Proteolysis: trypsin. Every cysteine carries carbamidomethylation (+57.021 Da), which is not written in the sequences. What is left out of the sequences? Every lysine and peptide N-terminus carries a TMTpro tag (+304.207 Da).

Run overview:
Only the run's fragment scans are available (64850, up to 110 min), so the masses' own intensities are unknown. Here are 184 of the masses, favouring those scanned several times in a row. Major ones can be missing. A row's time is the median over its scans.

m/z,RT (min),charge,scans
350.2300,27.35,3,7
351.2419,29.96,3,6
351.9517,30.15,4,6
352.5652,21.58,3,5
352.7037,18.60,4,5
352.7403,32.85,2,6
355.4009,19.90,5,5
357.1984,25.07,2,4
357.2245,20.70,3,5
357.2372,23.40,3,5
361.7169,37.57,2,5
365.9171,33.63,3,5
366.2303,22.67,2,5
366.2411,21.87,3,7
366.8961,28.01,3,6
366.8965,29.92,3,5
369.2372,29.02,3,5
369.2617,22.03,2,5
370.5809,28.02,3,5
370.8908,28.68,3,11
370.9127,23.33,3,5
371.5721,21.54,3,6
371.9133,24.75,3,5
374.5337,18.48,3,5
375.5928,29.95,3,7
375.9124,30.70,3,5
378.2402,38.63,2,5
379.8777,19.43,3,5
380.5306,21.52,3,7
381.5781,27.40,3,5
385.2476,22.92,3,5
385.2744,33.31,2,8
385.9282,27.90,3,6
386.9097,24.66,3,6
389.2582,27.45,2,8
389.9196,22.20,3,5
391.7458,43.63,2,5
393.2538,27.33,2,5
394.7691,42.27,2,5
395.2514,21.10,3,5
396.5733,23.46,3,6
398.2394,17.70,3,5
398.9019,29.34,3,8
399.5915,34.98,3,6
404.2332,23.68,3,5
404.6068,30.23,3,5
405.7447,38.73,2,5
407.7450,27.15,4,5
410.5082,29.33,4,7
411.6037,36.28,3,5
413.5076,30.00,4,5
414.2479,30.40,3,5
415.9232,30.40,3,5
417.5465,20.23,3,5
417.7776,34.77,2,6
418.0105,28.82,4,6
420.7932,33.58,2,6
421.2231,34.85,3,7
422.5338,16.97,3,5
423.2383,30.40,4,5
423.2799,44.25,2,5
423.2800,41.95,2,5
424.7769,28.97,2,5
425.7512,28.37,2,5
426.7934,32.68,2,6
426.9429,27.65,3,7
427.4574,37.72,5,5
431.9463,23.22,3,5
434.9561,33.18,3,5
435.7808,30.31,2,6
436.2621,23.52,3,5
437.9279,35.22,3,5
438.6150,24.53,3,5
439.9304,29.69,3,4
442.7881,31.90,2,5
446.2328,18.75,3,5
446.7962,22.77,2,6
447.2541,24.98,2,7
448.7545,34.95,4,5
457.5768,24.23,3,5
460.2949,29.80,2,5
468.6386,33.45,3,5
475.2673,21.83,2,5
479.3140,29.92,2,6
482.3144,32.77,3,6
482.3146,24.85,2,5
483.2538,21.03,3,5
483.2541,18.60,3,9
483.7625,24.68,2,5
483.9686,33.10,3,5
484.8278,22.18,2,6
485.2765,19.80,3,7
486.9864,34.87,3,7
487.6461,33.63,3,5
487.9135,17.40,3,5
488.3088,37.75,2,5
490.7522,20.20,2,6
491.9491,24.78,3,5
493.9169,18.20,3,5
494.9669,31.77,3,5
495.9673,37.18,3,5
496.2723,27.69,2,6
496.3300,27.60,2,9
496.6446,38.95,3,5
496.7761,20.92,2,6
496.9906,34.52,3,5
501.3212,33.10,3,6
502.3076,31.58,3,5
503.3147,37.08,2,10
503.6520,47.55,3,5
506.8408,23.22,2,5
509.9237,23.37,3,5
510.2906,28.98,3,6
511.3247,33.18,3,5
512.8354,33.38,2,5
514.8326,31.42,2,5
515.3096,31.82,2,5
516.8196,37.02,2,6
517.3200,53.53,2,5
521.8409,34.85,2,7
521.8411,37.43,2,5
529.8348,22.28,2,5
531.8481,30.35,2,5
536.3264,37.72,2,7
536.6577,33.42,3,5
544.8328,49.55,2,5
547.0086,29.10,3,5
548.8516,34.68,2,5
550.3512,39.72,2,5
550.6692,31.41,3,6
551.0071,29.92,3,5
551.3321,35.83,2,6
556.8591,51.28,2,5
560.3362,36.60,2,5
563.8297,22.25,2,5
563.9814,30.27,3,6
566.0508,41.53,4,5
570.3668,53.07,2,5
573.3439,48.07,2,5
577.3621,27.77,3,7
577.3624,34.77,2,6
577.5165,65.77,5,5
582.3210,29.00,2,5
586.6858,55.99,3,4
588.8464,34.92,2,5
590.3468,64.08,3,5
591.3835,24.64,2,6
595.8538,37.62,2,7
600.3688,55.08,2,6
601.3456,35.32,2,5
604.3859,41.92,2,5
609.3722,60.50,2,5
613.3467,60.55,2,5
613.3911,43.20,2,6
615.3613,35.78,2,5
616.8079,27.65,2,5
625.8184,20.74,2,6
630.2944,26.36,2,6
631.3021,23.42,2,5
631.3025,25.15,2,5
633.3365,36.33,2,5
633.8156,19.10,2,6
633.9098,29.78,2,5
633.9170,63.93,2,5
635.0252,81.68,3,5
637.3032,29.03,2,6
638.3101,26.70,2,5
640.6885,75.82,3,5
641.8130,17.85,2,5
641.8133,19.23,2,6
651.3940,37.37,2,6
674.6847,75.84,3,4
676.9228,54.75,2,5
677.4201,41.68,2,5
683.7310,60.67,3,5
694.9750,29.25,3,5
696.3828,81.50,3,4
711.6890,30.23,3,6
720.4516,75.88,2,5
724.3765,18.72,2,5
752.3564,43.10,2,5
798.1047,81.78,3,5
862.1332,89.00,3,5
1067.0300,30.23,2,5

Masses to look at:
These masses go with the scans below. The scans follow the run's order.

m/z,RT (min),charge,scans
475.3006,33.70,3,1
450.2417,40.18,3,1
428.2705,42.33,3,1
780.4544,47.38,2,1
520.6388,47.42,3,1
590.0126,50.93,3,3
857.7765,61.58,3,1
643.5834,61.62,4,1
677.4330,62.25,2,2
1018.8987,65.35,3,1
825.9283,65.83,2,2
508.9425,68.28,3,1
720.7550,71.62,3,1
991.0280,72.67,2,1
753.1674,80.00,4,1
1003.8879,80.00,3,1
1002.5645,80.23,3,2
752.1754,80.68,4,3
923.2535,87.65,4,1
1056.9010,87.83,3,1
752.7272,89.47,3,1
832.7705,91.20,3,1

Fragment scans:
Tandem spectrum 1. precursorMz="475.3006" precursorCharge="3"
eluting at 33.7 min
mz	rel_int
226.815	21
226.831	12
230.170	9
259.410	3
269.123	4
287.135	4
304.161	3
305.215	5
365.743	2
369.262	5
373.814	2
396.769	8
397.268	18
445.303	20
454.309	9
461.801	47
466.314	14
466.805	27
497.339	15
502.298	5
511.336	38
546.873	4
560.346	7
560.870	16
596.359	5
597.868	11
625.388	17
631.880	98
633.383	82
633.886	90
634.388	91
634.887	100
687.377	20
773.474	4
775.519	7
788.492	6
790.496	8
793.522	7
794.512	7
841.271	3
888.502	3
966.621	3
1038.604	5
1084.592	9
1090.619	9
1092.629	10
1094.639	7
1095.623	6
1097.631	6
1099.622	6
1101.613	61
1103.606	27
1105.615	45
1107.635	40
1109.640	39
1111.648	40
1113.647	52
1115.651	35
Shortlist:
1. KGQVVER (0.90)
Ions assigned: b3 2+ 461.801 | b4 2+ 511.336 | y6 687.377 | b6 2+ 625.388 | b5 2+ 560.870 | b1 2+ 369.262 | y4 502.298 | intact tag 305.215 | y2-NH3 287.135 | y2 304.161

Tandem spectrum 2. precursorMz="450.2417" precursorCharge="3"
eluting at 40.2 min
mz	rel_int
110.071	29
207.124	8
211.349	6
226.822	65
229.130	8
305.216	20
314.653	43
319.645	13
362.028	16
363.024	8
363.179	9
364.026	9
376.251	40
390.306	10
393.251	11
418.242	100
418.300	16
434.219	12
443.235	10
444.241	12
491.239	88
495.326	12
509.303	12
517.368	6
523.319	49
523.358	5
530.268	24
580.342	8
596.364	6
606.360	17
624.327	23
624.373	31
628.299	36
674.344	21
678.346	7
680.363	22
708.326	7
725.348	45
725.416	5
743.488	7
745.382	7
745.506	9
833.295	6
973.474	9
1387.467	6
Shortlist:
1. AFTPHGGMAR (0.99)
Ions assigned: y5 491.239 | b2 523.319 | y7 725.348 | y6 2+ 314.653 | b1 376.251 | y6 628.299 | b3 624.373 | H immonium 110.071 | intact tag 305.216 | b3-H2O 606.360 | a2 495.326 | y4 434.219 | p-H2O 3+ 444.241 | y7 2+ 363.179 | y9 973.474 | y2-NH3 229.130 | y7-NH3 708.326

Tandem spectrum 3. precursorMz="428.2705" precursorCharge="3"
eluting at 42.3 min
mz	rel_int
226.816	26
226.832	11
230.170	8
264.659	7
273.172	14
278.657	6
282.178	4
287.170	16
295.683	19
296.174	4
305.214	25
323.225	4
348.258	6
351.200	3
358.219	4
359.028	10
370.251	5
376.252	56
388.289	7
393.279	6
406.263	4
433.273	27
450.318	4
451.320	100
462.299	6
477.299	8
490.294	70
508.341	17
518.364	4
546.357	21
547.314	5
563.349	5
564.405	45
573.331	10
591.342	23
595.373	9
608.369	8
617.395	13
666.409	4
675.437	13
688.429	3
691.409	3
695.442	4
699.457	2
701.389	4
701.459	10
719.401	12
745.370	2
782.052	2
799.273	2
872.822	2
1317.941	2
Shortlist:
1. QLAASGK (0.98)
Ions assigned: y1 451.320 | b1 433.273 | intact tag 305.214 | b2 546.357 | y2 508.341 | b3 617.395 | y3 595.373 | a2 518.364 | y4 666.409 | b4 688.429

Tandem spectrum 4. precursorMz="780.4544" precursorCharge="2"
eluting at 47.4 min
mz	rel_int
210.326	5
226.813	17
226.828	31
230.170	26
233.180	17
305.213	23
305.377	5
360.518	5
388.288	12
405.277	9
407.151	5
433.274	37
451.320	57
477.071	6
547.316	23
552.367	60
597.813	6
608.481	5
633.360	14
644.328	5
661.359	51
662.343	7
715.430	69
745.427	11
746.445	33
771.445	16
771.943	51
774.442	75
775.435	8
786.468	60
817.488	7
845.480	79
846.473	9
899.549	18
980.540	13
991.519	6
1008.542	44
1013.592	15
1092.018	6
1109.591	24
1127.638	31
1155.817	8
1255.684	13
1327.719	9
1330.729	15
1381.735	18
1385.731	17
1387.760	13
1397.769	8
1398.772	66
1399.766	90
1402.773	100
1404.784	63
Shortlist:
1. QNNLAYTK (0.99)
Ions assigned: b5 845.480 | b4 774.442 | y3 715.430 | y2 552.367 | y4 786.468 | y1 451.320 | p-NH3 2+ 771.943 | b3 661.359 | b6 1008.542 | b1 433.274 | a4 746.445 | y7 1127.638 | b7 1109.591 | b2 547.316 | intact tag 305.213 | y5 899.549 | p-H2O 2+ 771.445 | y6 1013.592 | a3 633.360 | a1 405.277 | a5 817.488 | b6-NH3 991.519 | b3-NH3 644.328

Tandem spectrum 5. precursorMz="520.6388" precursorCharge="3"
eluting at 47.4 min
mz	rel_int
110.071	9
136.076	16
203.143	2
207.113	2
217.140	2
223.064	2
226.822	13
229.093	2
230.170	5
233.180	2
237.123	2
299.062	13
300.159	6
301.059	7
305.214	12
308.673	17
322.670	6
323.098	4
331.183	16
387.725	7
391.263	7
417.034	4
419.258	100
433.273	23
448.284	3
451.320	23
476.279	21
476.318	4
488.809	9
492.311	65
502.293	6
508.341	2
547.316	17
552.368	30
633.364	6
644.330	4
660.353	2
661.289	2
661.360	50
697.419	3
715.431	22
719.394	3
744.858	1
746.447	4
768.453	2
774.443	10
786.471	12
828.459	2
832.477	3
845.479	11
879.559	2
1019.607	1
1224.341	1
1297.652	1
The same neutral mass as scan 4, at another charge and at about the same time. Shared peaks include that scan's b2, b3, b4, b5, y1, y2, y3 and y4.
Shortlist:
1. QNNLAYTK (0.99)
Ions assigned: b3 661.360 | y2 552.368 | y1 451.320 | b1 433.273 | y3 715.431 | b2 547.316 | Y immonium 136.076 | intact tag 305.214 | y4 786.471 | b5 845.479 | b4 774.443 | a3 633.364 | a4 746.447 | b3-NH3 644.330 | y3-H2O 697.419 | y4-H2O 768.453 | b5-NH3 828.459

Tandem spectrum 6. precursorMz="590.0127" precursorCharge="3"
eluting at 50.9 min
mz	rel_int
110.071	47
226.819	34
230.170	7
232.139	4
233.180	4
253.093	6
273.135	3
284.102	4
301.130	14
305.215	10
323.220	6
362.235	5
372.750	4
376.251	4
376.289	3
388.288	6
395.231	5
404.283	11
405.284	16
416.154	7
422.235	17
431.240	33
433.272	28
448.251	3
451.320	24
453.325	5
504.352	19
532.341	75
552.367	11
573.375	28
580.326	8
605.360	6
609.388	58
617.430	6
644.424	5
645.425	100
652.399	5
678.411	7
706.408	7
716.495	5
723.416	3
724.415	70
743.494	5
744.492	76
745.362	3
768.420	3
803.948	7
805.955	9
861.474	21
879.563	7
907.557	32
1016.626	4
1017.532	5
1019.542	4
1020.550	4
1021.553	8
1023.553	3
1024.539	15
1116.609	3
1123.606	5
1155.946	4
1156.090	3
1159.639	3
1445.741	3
Shortlist:
1. GAVIVYHN(deam)GTK (0.99)
Ions assigned: b4 645.425 | b5 744.492 | b3 532.341 | y4 724.415 | y3 609.388 | H immonium 110.071 | y5 2+ 431.240 | b6 907.557 | b2 433.272 | y1 451.320 | y5 861.474 | y5-H2O 2+ 422.235 | y6 1024.539 | int. YH 301.130 | y2 552.367 | intact tag 305.215 | b8 2+ 580.326 | int. YHN(deam) 416.154 | a6 879.563 | y4-H2O 706.408 | a4 617.430 | int. HN(deam) 253.093 | y7 1123.606 | a5 716.495 | b1 362.235 | int. YH-CO 273.135 | b8 1159.639

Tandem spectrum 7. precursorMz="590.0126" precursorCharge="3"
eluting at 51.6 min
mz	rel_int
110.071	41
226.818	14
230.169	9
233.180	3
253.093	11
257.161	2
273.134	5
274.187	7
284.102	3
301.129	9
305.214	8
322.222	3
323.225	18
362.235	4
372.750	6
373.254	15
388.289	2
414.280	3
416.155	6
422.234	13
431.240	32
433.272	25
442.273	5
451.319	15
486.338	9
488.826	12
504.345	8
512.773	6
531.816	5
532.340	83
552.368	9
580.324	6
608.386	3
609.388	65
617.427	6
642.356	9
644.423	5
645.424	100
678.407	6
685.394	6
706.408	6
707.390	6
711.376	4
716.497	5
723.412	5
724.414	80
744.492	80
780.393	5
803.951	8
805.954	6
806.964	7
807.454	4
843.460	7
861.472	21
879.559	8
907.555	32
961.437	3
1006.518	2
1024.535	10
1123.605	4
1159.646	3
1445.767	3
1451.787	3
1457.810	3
Same precursor as scan 6. Shared peaks include scan 6's y1, y2, y3, y4, y5, y5 2+, y6 and y7.
Shortlist:
1. GAVIVYHN(deam)GTK (0.99)
Ions assigned: b4 645.424 | b3 532.340 | b5 744.492 | y4 724.414 | y3 609.388 | H immonium 110.071 | b6 907.555 | y5 2+ 431.240 | b2 433.272 | y5 861.472 | y1 451.319 | y5-H2O 2+ 422.234 | int. HN(deam) 253.093 | y6 1024.535 | y2 552.368 | int. YH 301.129 | intact tag 305.214 | a3 504.345 | a6 879.559 | y5-H2O 843.460 | y4-H2O 706.408 | a4 617.427 | y6 2+ 512.773 | int. YHN(deam) 416.155 | y4-NH3 707.390 | b8 2+ 580.324 | int. YH-CO 273.134 | a5 716.497 | b1 362.235 | y7 1123.605 | b8 1159.646 | y6-H2O 1006.518

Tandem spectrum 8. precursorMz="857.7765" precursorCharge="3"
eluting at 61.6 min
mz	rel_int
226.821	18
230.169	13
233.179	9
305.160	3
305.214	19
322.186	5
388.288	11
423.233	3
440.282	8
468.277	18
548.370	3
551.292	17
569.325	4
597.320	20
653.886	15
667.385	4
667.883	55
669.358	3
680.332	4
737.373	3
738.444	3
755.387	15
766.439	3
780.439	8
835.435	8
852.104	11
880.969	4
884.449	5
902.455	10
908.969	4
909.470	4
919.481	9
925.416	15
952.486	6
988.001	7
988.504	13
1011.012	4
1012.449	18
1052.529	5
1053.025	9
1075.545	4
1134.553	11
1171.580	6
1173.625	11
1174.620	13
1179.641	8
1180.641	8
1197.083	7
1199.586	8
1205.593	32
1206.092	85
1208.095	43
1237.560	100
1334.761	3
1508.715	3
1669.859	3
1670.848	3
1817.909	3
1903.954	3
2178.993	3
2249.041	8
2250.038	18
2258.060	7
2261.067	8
Shortlist:
1. YEASFKPQSGGMEQTFR (0.99)
Ions assigned: y11 1237.560 | b6 2+ 667.883 | b2 597.320 | intact tag 305.214 | b1 468.277 | y9 1012.449 | y4 551.292 | y8 925.416 | b4 755.387 | y15 2+ M+1 988.504 | p-NH3 3+ 852.104 | b5 902.455 | y16 2+ M+1 1053.025 | a1 440.282 | y12 2+ 835.435 | b8 2+ 780.439 | y15 2+ 988.001 | y14 2+ 952.486 | b5-H2O 884.449 | y2 322.186 | y16 2+ 1052.529 | y13 2+ M+1 909.470 | b11 2+ 880.969 | a2 569.325 | b13 2+ 1011.012 | y5 680.332 | y13 2+ 908.969 | y3 423.233 | y12 1669.859 | b4-H2O 737.373 | y2-NH3 305.160 | b6 1334.761 | y14 1903.954 | int. ASFK 738.444

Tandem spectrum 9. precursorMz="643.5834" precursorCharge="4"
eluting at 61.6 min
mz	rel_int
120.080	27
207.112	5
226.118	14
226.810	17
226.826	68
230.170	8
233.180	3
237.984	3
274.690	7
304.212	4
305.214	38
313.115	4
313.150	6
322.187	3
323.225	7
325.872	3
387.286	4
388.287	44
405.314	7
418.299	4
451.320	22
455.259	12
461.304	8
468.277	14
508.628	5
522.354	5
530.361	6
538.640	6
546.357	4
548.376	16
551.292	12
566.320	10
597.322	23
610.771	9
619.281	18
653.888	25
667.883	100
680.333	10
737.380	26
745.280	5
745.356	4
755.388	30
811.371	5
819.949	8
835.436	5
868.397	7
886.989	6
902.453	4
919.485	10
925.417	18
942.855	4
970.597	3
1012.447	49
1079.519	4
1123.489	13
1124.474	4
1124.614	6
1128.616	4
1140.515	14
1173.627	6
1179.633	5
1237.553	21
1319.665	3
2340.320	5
Same neutral mass as scan 8, in a different charge state and at about the same time. The peaks in common include that scan's b6 2+, y2, y4, y5, y8, y9, y11 and y12 2+.
Shortlist:
1. YEASFKPQSGGMEQTFR (0.99)
Ions assigned: b6 2+ 667.883 | y9 1012.447 | intact tag 305.214 | b4 755.388 | F immonium 120.080 | b4-H2O 737.380 | b2 597.322 | y11 1237.553 | y8 925.417 | y11 2+ 619.281 | y10 1140.515 | int. PQ 226.118 | b1 468.277 | y10-NH3 1123.489 | y4 551.292 | y5 680.333 | y11-NH3 2+ 610.771 | y7 868.397 | int. PQS 313.150 | int. KP 530.361 | y6 811.371 | y12 2+ 835.436 | b5 902.453 | y2 322.187

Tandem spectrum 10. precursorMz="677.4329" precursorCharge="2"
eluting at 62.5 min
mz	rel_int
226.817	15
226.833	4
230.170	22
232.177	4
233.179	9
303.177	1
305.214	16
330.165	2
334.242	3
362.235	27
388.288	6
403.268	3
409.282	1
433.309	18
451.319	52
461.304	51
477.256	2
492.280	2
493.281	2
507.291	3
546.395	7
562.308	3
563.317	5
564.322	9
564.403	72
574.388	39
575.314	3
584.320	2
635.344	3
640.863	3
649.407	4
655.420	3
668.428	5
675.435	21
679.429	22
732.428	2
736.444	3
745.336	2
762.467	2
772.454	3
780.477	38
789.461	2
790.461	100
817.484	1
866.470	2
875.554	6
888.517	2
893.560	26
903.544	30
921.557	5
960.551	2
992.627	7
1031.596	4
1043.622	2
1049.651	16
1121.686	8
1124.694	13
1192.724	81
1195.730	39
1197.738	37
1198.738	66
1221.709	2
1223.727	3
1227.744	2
Shortlist:
1. GVITDIK (0.99)
Ions assigned: b5 790.461 | y2 564.403 | y1 451.319 | b2 461.304 | b3 574.388 | y4 780.477 | b6 903.544 | b1 362.235 | y5 893.560 | y3 679.429 | b4 675.435 | a2 433.309 | intact tag 305.214 | y6 992.627 | a3 546.395 | y5-H2O 875.554 | p-H2O 2+ 668.428 | b5-H2O 772.454 | a1 334.242 | y4-H2O 762.467 | int. ITD 330.165

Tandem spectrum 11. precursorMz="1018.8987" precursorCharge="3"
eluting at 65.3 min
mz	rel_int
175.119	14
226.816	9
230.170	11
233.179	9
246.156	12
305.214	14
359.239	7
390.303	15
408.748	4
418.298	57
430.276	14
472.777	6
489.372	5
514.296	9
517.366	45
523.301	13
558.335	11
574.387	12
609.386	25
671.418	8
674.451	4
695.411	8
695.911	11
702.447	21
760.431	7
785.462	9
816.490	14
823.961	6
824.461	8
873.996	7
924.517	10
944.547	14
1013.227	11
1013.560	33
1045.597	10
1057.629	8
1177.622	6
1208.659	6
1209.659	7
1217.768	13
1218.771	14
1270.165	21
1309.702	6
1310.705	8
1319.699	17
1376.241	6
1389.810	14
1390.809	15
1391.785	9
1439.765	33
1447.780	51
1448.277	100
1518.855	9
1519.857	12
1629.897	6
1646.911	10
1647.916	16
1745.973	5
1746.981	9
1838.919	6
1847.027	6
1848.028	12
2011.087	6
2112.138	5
Shortlist:
1. LVGQNQTYTVQEGDKNLQAIAR (0.99)
Ions assigned: b1 418.298 | b2 517.366 | p-NH3 3+ M+1 1013.560 | y8 2+ 609.386 | b4 702.447 | y12 M+1 1647.916 | a1 390.303 | y10 M+1 1390.809 | b6 944.547 | b5 816.490 | y8 M+1 1218.771 | y1 175.119 | y4 430.276 | y10 1389.810 | intact tag 305.214 | y8 1217.768 | b3 574.387 | y11 M+1 1519.857 | y2 246.156 | y14 M+1 1848.028 | y5 558.335 | p-NH3 3+ 1013.227 | y10 2+ M+1 695.911 | y12 1646.911 | b7 1045.597 | y7 785.462 | y13 M+1 1746.981 | y11 1518.855 | y6 671.418 | y12 2+ M+1 824.461 | y10 2+ 695.411 | b9 M+1 1310.705 | y3 359.239 | b8 M+1 1209.659 | b8 1208.659 | y12 2+ 823.961 | y12-NH3 1629.897 | y14 1847.027 | b9 1309.702 | a2 489.372 | y13 1745.973 | a4 674.451

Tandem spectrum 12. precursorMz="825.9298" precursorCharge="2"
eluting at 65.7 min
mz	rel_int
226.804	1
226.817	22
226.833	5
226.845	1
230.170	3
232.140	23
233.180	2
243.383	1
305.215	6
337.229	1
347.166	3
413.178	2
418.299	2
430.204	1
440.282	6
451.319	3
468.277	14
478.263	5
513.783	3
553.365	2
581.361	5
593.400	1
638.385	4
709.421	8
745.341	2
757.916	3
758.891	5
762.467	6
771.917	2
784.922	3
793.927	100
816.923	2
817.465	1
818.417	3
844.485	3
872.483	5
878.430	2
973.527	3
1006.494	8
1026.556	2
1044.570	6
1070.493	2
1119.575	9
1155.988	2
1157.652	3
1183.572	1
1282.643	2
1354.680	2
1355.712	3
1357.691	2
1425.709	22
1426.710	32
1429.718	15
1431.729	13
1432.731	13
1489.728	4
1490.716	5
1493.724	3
Shortlist:
1. YIGAYTALM(ox)DGR (0.99)
Ions assigned: p-CH4SO 2+ 793.927 | y2 232.140 | b1 468.277 | y11-CH4SO 1119.575 | y10-CH4SO 1006.494 | b4 709.421 | a1 440.282 | intact tag 305.215 | b7 1044.570 | b2 581.361 | b5 872.483 | b3 638.385 | b10-CH4SO 1355.712 | y3 347.166 | b8 1157.652 | b6 973.527 | a5 844.485 | y10 1070.493 | a2 553.365 | y8-CH4SO 878.430 | p-H2O 2+ 816.923 | b7-H2O 1026.556 | y11 1183.572 | y4-CH4SO 430.204

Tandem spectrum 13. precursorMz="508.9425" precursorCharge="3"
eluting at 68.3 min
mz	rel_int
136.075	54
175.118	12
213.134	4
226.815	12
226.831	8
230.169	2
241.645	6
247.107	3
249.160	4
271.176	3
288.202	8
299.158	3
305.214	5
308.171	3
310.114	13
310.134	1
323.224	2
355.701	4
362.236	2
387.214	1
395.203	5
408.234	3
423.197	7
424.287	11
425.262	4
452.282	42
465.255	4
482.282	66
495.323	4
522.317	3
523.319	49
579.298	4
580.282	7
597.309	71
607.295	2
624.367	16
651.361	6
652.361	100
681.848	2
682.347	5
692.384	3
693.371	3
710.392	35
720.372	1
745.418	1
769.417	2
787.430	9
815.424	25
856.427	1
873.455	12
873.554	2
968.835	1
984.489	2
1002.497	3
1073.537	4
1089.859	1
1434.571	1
Shortlist:
1. FAEYLDGHIR (0.99)
Ions assigned: b3 652.361 | y5 597.309 | y4 482.282 | Y immonium 136.075 | b2 523.319 | b1 452.282 | y6 710.392 | b4 815.424 | a3 624.367 | int. DGH 310.114 | y7 873.455 | y1 175.118 | a1 424.287 | a4 787.430 | y2 288.202 | int. LDGH 423.197 | y5-NH3 580.282 | y4 2+ 241.645 | intact tag 305.214 | y9 1073.537 | y3 425.262 | a2 495.323 | y4-NH3 465.255 | y5-H2O 579.298 | y6 2+ 355.701 | y3 2+ 213.134 | int. GHI 308.171 | y3-NH3 408.234 | y8 1002.497 | y6-NH3 693.371 | y2-NH3 271.176 | y5 2+ 299.158 | y6-H2O 692.384 | y8-H2O 984.489 | y7-NH3 856.427

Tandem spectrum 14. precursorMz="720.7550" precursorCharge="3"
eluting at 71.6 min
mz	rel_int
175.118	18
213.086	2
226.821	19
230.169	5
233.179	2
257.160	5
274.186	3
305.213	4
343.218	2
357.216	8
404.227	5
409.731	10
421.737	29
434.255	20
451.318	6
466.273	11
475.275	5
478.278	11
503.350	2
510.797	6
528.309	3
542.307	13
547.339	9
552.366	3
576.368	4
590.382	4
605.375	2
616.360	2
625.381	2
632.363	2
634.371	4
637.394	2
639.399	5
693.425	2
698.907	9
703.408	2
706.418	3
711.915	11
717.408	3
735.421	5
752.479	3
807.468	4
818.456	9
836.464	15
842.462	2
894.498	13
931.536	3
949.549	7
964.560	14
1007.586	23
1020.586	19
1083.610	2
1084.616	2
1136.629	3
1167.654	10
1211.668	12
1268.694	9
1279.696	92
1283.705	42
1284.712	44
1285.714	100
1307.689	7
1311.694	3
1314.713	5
Shortlist:
1. GITHEIQIPDISTK (0.99)
Ions assigned: b5 2+ 421.737 | y5 2+ 434.255 | y6 964.560 | b7 2+ 542.307 | b6 2+ 478.278 | b4 2+ 357.216 | y1 451.318 | y3 639.399 | b3 576.368 | intact tag 305.213 | y2 552.366 | y4 752.479 | b7 M+1 1084.616 | b7 1083.610 | b5 842.462
Probably mixed in: EISTTIAFVR (2+, m/z 720.92): y1 175.118 | y2 274.186 | b2 547.339 | y5 605.375 | b3 634.371 | y6 706.418 | b4 735.421 | y7 807.468 | b5 836.464 | y8 894.498 | b6 949.549 | y9 1007.586 | b7 1020.586 | b8 1167.654

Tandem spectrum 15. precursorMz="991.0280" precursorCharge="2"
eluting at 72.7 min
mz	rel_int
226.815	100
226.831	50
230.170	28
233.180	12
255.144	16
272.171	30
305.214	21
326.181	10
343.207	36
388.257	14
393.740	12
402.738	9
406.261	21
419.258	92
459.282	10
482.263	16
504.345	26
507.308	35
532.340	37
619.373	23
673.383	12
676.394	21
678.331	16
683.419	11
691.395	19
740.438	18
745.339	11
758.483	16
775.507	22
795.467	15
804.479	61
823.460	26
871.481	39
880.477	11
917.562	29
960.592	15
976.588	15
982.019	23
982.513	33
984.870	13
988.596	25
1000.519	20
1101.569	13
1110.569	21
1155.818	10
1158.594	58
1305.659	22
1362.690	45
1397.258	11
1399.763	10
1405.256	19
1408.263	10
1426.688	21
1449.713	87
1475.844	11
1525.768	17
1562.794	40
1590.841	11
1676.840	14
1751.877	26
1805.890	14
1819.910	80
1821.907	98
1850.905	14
Shortlist:
1. NISGFGTEMGGAVIAPR (0.99)
Ions assigned: b1 419.258 | y15 1449.713 | y12 1158.594 | y14 1362.690 | y16 1562.794 | y9 871.481 | b2 532.340 | y3 343.207 | p-NH3 2+ 982.513 | y2 272.171 | a2 504.345 | b5 823.460 | p-H2O 2+ 982.019 | b3 619.373 | y13 1305.659 | b8 1110.569 | b12 1426.688 | b4 676.394 | intact tag 305.214 | y10 1000.519 | y8 740.438 | b13 1525.768 | y2-NH3 255.144 | a5 795.467 | y11 1101.569 | y7 683.419 | b6 880.477 | y3-NH3 326.181

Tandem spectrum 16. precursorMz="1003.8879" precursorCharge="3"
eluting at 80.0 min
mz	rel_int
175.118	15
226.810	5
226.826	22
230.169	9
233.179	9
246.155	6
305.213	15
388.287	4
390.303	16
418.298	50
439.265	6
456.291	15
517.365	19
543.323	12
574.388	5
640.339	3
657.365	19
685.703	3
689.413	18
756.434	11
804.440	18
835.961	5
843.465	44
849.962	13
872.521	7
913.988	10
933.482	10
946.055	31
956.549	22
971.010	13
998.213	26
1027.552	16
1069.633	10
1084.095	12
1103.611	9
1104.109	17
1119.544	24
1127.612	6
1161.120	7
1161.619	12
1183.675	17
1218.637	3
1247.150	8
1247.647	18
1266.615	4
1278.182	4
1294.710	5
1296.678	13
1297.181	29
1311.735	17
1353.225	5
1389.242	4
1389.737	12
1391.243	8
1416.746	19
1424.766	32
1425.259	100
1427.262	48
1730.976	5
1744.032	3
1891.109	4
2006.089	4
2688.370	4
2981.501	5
Shortlist:
1. IVGDDEADFKQNLISVNSPIAR (0.99)
Ions assigned: b1 418.298 | y8 843.465 | y14 2+ 946.055 | y21 2+ M+1 1297.181 | p-NH3 3+ 998.213 | b8 1119.544 | y9 956.549 | b2 517.365 | y6 657.365 | b4 689.413 | y20 2+ M+1 1247.647 | b5 804.440 | y11 1183.675 | y12 1311.735 | y17 2+ M+1 1104.109 | b13 2+ 1027.552 | a1 390.303 | intact tag 305.213 | y1 175.118 | y4 456.291 | b12 2+ 971.010 | y21 2+ 1296.678 | b10 2+ 849.962 | y18 2+ M+1 1161.619 | y5 543.323 | b14 2+ 1084.095 | y7 756.434 | y10 1069.633 | b6 933.482 | b11 2+ 913.988 | y17 2+ 1103.611 | y20 2+ 1247.150 | y13 2+ 872.521 | y18 2+ 1161.120 | y2 246.155 | b15 2+ 1127.612 | y4-NH3 439.265 | y12-NH3 1294.710 | b3 574.388 | b9 1266.615 | y14 1891.109 | y6-NH3 640.339 | y13 1744.032 | y19 2+ 1218.637

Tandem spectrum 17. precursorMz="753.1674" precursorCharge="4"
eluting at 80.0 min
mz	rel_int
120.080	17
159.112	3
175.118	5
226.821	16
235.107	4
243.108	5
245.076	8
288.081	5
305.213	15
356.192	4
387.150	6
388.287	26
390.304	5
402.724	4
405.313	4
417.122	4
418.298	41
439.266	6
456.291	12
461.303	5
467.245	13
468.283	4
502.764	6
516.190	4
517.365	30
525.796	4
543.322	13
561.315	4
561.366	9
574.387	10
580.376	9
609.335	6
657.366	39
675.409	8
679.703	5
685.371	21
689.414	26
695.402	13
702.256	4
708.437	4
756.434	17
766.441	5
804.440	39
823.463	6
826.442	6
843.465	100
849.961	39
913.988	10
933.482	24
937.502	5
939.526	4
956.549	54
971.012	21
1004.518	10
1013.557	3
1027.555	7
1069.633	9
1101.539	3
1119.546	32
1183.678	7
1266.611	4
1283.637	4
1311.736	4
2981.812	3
The same neutral mass as scan 16, in a different charge state and at about the same time. The peaks in common include that scan's y5, y6, y7, y8, y9, y10, y11 and y12.
Shortlist:
1. IVGDDEADFKQNLISVNSPIAR (0.99)
Ions assigned: y8 843.465 | y9 956.549 | b1 418.298 | y6 657.366 | b10 2+ 849.961 | b5 804.440 | b8 1119.546 | b2 517.365 | b4 689.414 | b6 933.482 | b12 2+ 971.012 | y7 756.434 | F immonium 120.080 | intact tag 305.213 | int. DFK 695.402 | y5 543.322 | y4 456.291 | b3 574.387 | b7 1004.518 | b11 2+ 913.988 | y10 1069.633 | int. KQ 561.366 | int. FK 580.376 | int. DE 245.076 | int. KQN 675.409 | b13 2+ 1027.555 | y11 1183.678 | y4-NH3 439.266 | int. VGDD 387.150 | int. DFKQ 823.463 | y8-NH3 826.442 | int. GDD 288.081 | a1 390.304 | y1 175.118 | int. QN 243.108 | int. ADFK 766.441 | y12 1311.736 | int. FKQ 708.437 | y9-NH3 939.526 | int. QNL 356.192 | int. GDDE 417.122 | b9 1266.611 | b8-H2O 1101.539

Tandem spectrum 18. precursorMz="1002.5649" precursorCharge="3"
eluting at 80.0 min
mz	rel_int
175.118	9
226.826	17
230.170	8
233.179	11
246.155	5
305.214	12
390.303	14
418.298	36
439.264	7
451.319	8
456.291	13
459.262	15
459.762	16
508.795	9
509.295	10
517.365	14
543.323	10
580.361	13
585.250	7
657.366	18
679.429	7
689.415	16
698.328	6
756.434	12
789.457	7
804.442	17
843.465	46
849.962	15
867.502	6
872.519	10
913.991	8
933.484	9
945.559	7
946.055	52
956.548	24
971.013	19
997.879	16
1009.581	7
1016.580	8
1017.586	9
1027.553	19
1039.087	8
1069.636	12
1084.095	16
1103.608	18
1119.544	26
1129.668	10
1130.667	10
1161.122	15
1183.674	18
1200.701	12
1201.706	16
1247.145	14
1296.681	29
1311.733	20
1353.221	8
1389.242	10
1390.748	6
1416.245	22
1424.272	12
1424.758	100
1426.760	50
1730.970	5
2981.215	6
Shortlist:
1. HIYAQVIAPN(deam)GSEVLVAASTVEK (0.90)
Ions assigned: b8-NH3 1183.674 | b5 2+ M+1 459.762 | b8 M+1 1201.706 | b5 2+ 459.262 | y2 580.361 | b8 1200.701 | intact tag 305.214 | b7 M+1 1130.667 | b6 2+ M+1 509.295 | b7 1129.668 | b6 2+ 508.795 | b6 M+1 1017.586 | y1 451.319 | b6 1016.580 | y7 1009.581 | y3 679.429 | b4 789.457 | y5 867.502

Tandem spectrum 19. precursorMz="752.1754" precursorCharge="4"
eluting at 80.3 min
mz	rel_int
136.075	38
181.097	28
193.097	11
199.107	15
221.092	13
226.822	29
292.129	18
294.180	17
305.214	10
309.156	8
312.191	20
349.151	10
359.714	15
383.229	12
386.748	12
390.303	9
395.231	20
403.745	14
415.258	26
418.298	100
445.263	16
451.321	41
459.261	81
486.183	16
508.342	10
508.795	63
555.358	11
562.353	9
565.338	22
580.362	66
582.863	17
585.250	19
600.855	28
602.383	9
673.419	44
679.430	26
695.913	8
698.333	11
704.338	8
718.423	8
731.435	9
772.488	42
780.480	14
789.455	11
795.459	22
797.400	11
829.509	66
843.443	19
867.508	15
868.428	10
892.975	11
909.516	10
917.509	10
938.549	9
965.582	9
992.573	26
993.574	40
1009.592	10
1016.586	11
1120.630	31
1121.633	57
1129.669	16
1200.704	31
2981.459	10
Same neutral mass as scan 18, in a different charge state and at about the same time. The peaks in common include that scan's b6 2+, b7, b8, y1, y2, y3, y5 and y7.
Shortlist:
1. HIYAQVIAPN(deam)GSEVLVAASTVEK (0.90)
Ions assigned: b5 2+ 459.261 | y2 580.362 | b6 2+ 508.795 | y1 451.321 | Y immonium 136.075 | b8 1200.704 | b8 2+ 600.855 | y3 679.430 | b7 2+ 565.338 | b4 2+ 395.231 | int. PN(deam)GSEV 585.250 | b13 2+ 843.443 | int. PN(deam)GSE 486.183 | b7 1129.669 | y5 867.508 | b3 2+ 359.714 | y4 780.480 | b6 1016.586 | b14 2+ 892.975 | b2 555.358 | b4 789.455 | y7 1009.592 | intact tag 305.214 | b5 917.509 | y6 938.549 | y2-H2O 562.353 | b3 718.423

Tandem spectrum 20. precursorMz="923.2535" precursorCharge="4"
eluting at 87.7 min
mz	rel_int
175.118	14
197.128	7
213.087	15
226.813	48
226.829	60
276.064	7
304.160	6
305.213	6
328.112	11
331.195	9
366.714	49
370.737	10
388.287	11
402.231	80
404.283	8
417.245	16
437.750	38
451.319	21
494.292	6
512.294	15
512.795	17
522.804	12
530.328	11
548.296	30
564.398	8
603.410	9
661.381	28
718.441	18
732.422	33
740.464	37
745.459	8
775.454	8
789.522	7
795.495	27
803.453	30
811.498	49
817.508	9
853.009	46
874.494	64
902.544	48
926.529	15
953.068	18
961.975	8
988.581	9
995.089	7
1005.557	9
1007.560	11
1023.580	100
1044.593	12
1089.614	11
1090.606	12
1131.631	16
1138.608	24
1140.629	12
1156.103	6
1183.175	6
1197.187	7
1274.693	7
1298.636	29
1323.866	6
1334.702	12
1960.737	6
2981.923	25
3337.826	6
Shortlist:
1. AGDIAAAIGLKDVTTGDTLCDPDAPIILER (0.99)
Ions assigned: y9 1023.580 | b7 874.494 | y7 811.498 | b13 2+ 902.544 | b12 2+ 853.009 | y6 740.464 | b5 732.422 | b6 803.453 | b3 548.296 | y11 1298.636 | b4 661.381 | b11 2+ 795.495 | y10 1138.608 | b14 2+ 953.068 | int. GLKD 718.441 | y9 2+ M+1 512.795 | b18-NH3 2+ 1131.631 | y3 417.245 | y9 2+ 512.294 | int. DP 213.087 | y8 926.529 | y1 175.118 | b9 1044.593 | y4 530.328 | b17 2+ 1089.614 | int. DPD 328.112 | y6 2+ 370.737 | int. GLK 603.410 | int. CD 276.064 | intact tag 305.213 | y2 304.160

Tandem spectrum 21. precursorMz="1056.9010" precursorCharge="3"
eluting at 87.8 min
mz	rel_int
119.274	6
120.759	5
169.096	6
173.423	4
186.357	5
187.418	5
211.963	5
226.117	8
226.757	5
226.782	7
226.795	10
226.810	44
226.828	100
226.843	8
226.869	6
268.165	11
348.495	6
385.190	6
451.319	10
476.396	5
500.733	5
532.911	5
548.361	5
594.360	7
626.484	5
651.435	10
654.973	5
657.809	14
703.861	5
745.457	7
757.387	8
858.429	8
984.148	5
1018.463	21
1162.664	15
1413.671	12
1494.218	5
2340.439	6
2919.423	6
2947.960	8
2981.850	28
Shortlist:
1. YASMTCPQAVPAVVNLPEAVDSLK (0.90)
Ions assigned: b6 1018.463 | y8 1162.664 | b10 1413.671 | y3 651.435 | y1 451.319 | b5 858.429 | b4 757.387

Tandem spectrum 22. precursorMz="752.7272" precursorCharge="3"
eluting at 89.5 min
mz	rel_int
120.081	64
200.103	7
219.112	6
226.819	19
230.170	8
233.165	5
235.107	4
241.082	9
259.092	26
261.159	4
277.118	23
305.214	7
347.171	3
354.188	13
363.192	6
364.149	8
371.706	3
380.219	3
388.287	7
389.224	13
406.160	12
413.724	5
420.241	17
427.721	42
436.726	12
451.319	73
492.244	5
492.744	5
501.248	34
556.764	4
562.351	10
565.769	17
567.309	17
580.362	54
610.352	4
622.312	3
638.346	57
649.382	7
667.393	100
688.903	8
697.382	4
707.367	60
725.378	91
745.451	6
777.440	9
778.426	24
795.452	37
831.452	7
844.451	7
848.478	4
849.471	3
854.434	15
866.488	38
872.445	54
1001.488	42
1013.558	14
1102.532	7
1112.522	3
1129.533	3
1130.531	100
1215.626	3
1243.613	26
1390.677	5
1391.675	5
Shortlist:
1. DFASFEELFAQSEK (0.99)
Ions assigned: b7 1130.531 | y3 667.393 | b4 725.378 | y1 451.319 | F immonium 120.081 | b4-H2O 707.367 | b3 638.346 | y2 580.362 | b5 872.445 | b6 1001.488 | y5 866.488 | y4 795.452 | int. EE 259.092 | b8 1243.613 | y4-NH3 778.426 | int. FE 277.118 | b1 420.241 | b2 567.309 | b5-H2O 854.434 | y6 1013.558 | y4-H2O 2+ 389.224 | int. FEE 406.160 | y2-H2O 562.351 | y4-H2O 777.440 | int. EE-H2O 241.082 | int. SFE 364.149 | a7 1102.532 | intact tag 305.214 | y3-H2O 649.382 | a5 844.451 | int. AQ 200.103 | int. FA 219.112 | b9 M+1 1391.675 | int. LF-CO 233.165 | b9 1390.677 | y5-H2O 848.478 | int. SF 235.107 | a4 697.382 | int. LF 261.159 | a3 610.352 | int. FAQ 347.171 | a8 1215.626 | b7-H2O 1112.522 | y5-NH3 849.471

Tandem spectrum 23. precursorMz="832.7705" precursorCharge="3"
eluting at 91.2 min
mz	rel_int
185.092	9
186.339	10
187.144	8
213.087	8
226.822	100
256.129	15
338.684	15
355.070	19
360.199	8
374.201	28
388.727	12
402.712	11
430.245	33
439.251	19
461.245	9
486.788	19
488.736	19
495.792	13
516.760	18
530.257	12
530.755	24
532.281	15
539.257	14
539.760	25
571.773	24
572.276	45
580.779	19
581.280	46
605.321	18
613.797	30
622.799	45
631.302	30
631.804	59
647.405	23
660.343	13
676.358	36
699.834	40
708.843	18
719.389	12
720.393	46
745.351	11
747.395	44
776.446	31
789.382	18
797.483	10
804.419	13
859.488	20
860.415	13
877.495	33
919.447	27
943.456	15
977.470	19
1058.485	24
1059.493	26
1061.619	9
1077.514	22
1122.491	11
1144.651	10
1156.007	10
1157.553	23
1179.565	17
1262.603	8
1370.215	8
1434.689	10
Shortlist:
1. QTIETIATLVDM(ox)AEQATGQR (0.99)
Ions assigned: b5 877.495 | b4 776.446 | y10-CH4SO M+1 1059.493 | y10-CH4SO 1058.485 | b3 647.405 | y11-CH4SO 1157.553 | b5-H2O 859.488 | y7 789.382 | y5 532.281 | y9-CH4SO 943.456 | y6 660.343 | y8 860.415 | y14-NH3 2+ 745.351 | y10 1122.491 | b8-H2O 1144.651 | y4 461.245 | b7 1061.619 | y3 360.199

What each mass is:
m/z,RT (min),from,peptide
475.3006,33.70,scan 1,KGQVVER
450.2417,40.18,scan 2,AFTPHGGMAR
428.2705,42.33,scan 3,QLAASGK
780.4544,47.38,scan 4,QNNLAYTK
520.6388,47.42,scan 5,QNNLAYTK
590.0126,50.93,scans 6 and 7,GAVIVYHN(deam)GTK
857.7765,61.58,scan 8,YEASFKPQSGGMEQTFR
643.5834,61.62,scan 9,YEASFKPQSGGMEQTFR
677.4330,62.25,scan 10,GVITDIK
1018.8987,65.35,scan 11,LVGQNQTYTVQEGDKNLQAIAR
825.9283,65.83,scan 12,YIGAYTALM(ox)DGR
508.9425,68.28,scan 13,FAEYLDGHIR
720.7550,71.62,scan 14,GITHEIQIPDISTK
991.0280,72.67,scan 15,NISGFGTEMGGAVIAPR
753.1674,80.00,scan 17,IVGDDEADFKQNLISVNSPIAR
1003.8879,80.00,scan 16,IVGDDEADFKQNLISVNSPIAR
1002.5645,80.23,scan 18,HIYAQVIAPN(deam)GSEVLVAASTVEK
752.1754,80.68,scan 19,HIYAQVIAPN(deam)GSEVLVAASTVEK
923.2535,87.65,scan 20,AGDIAAAIGLKDVTTGDTLCDPDAPIILER
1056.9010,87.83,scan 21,YASMTCPQAVPAVVNLPEAVDSLK
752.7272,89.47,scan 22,DFASFEELFAQSEK
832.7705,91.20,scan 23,QTIETIATLVDM(ox)AEQATGQR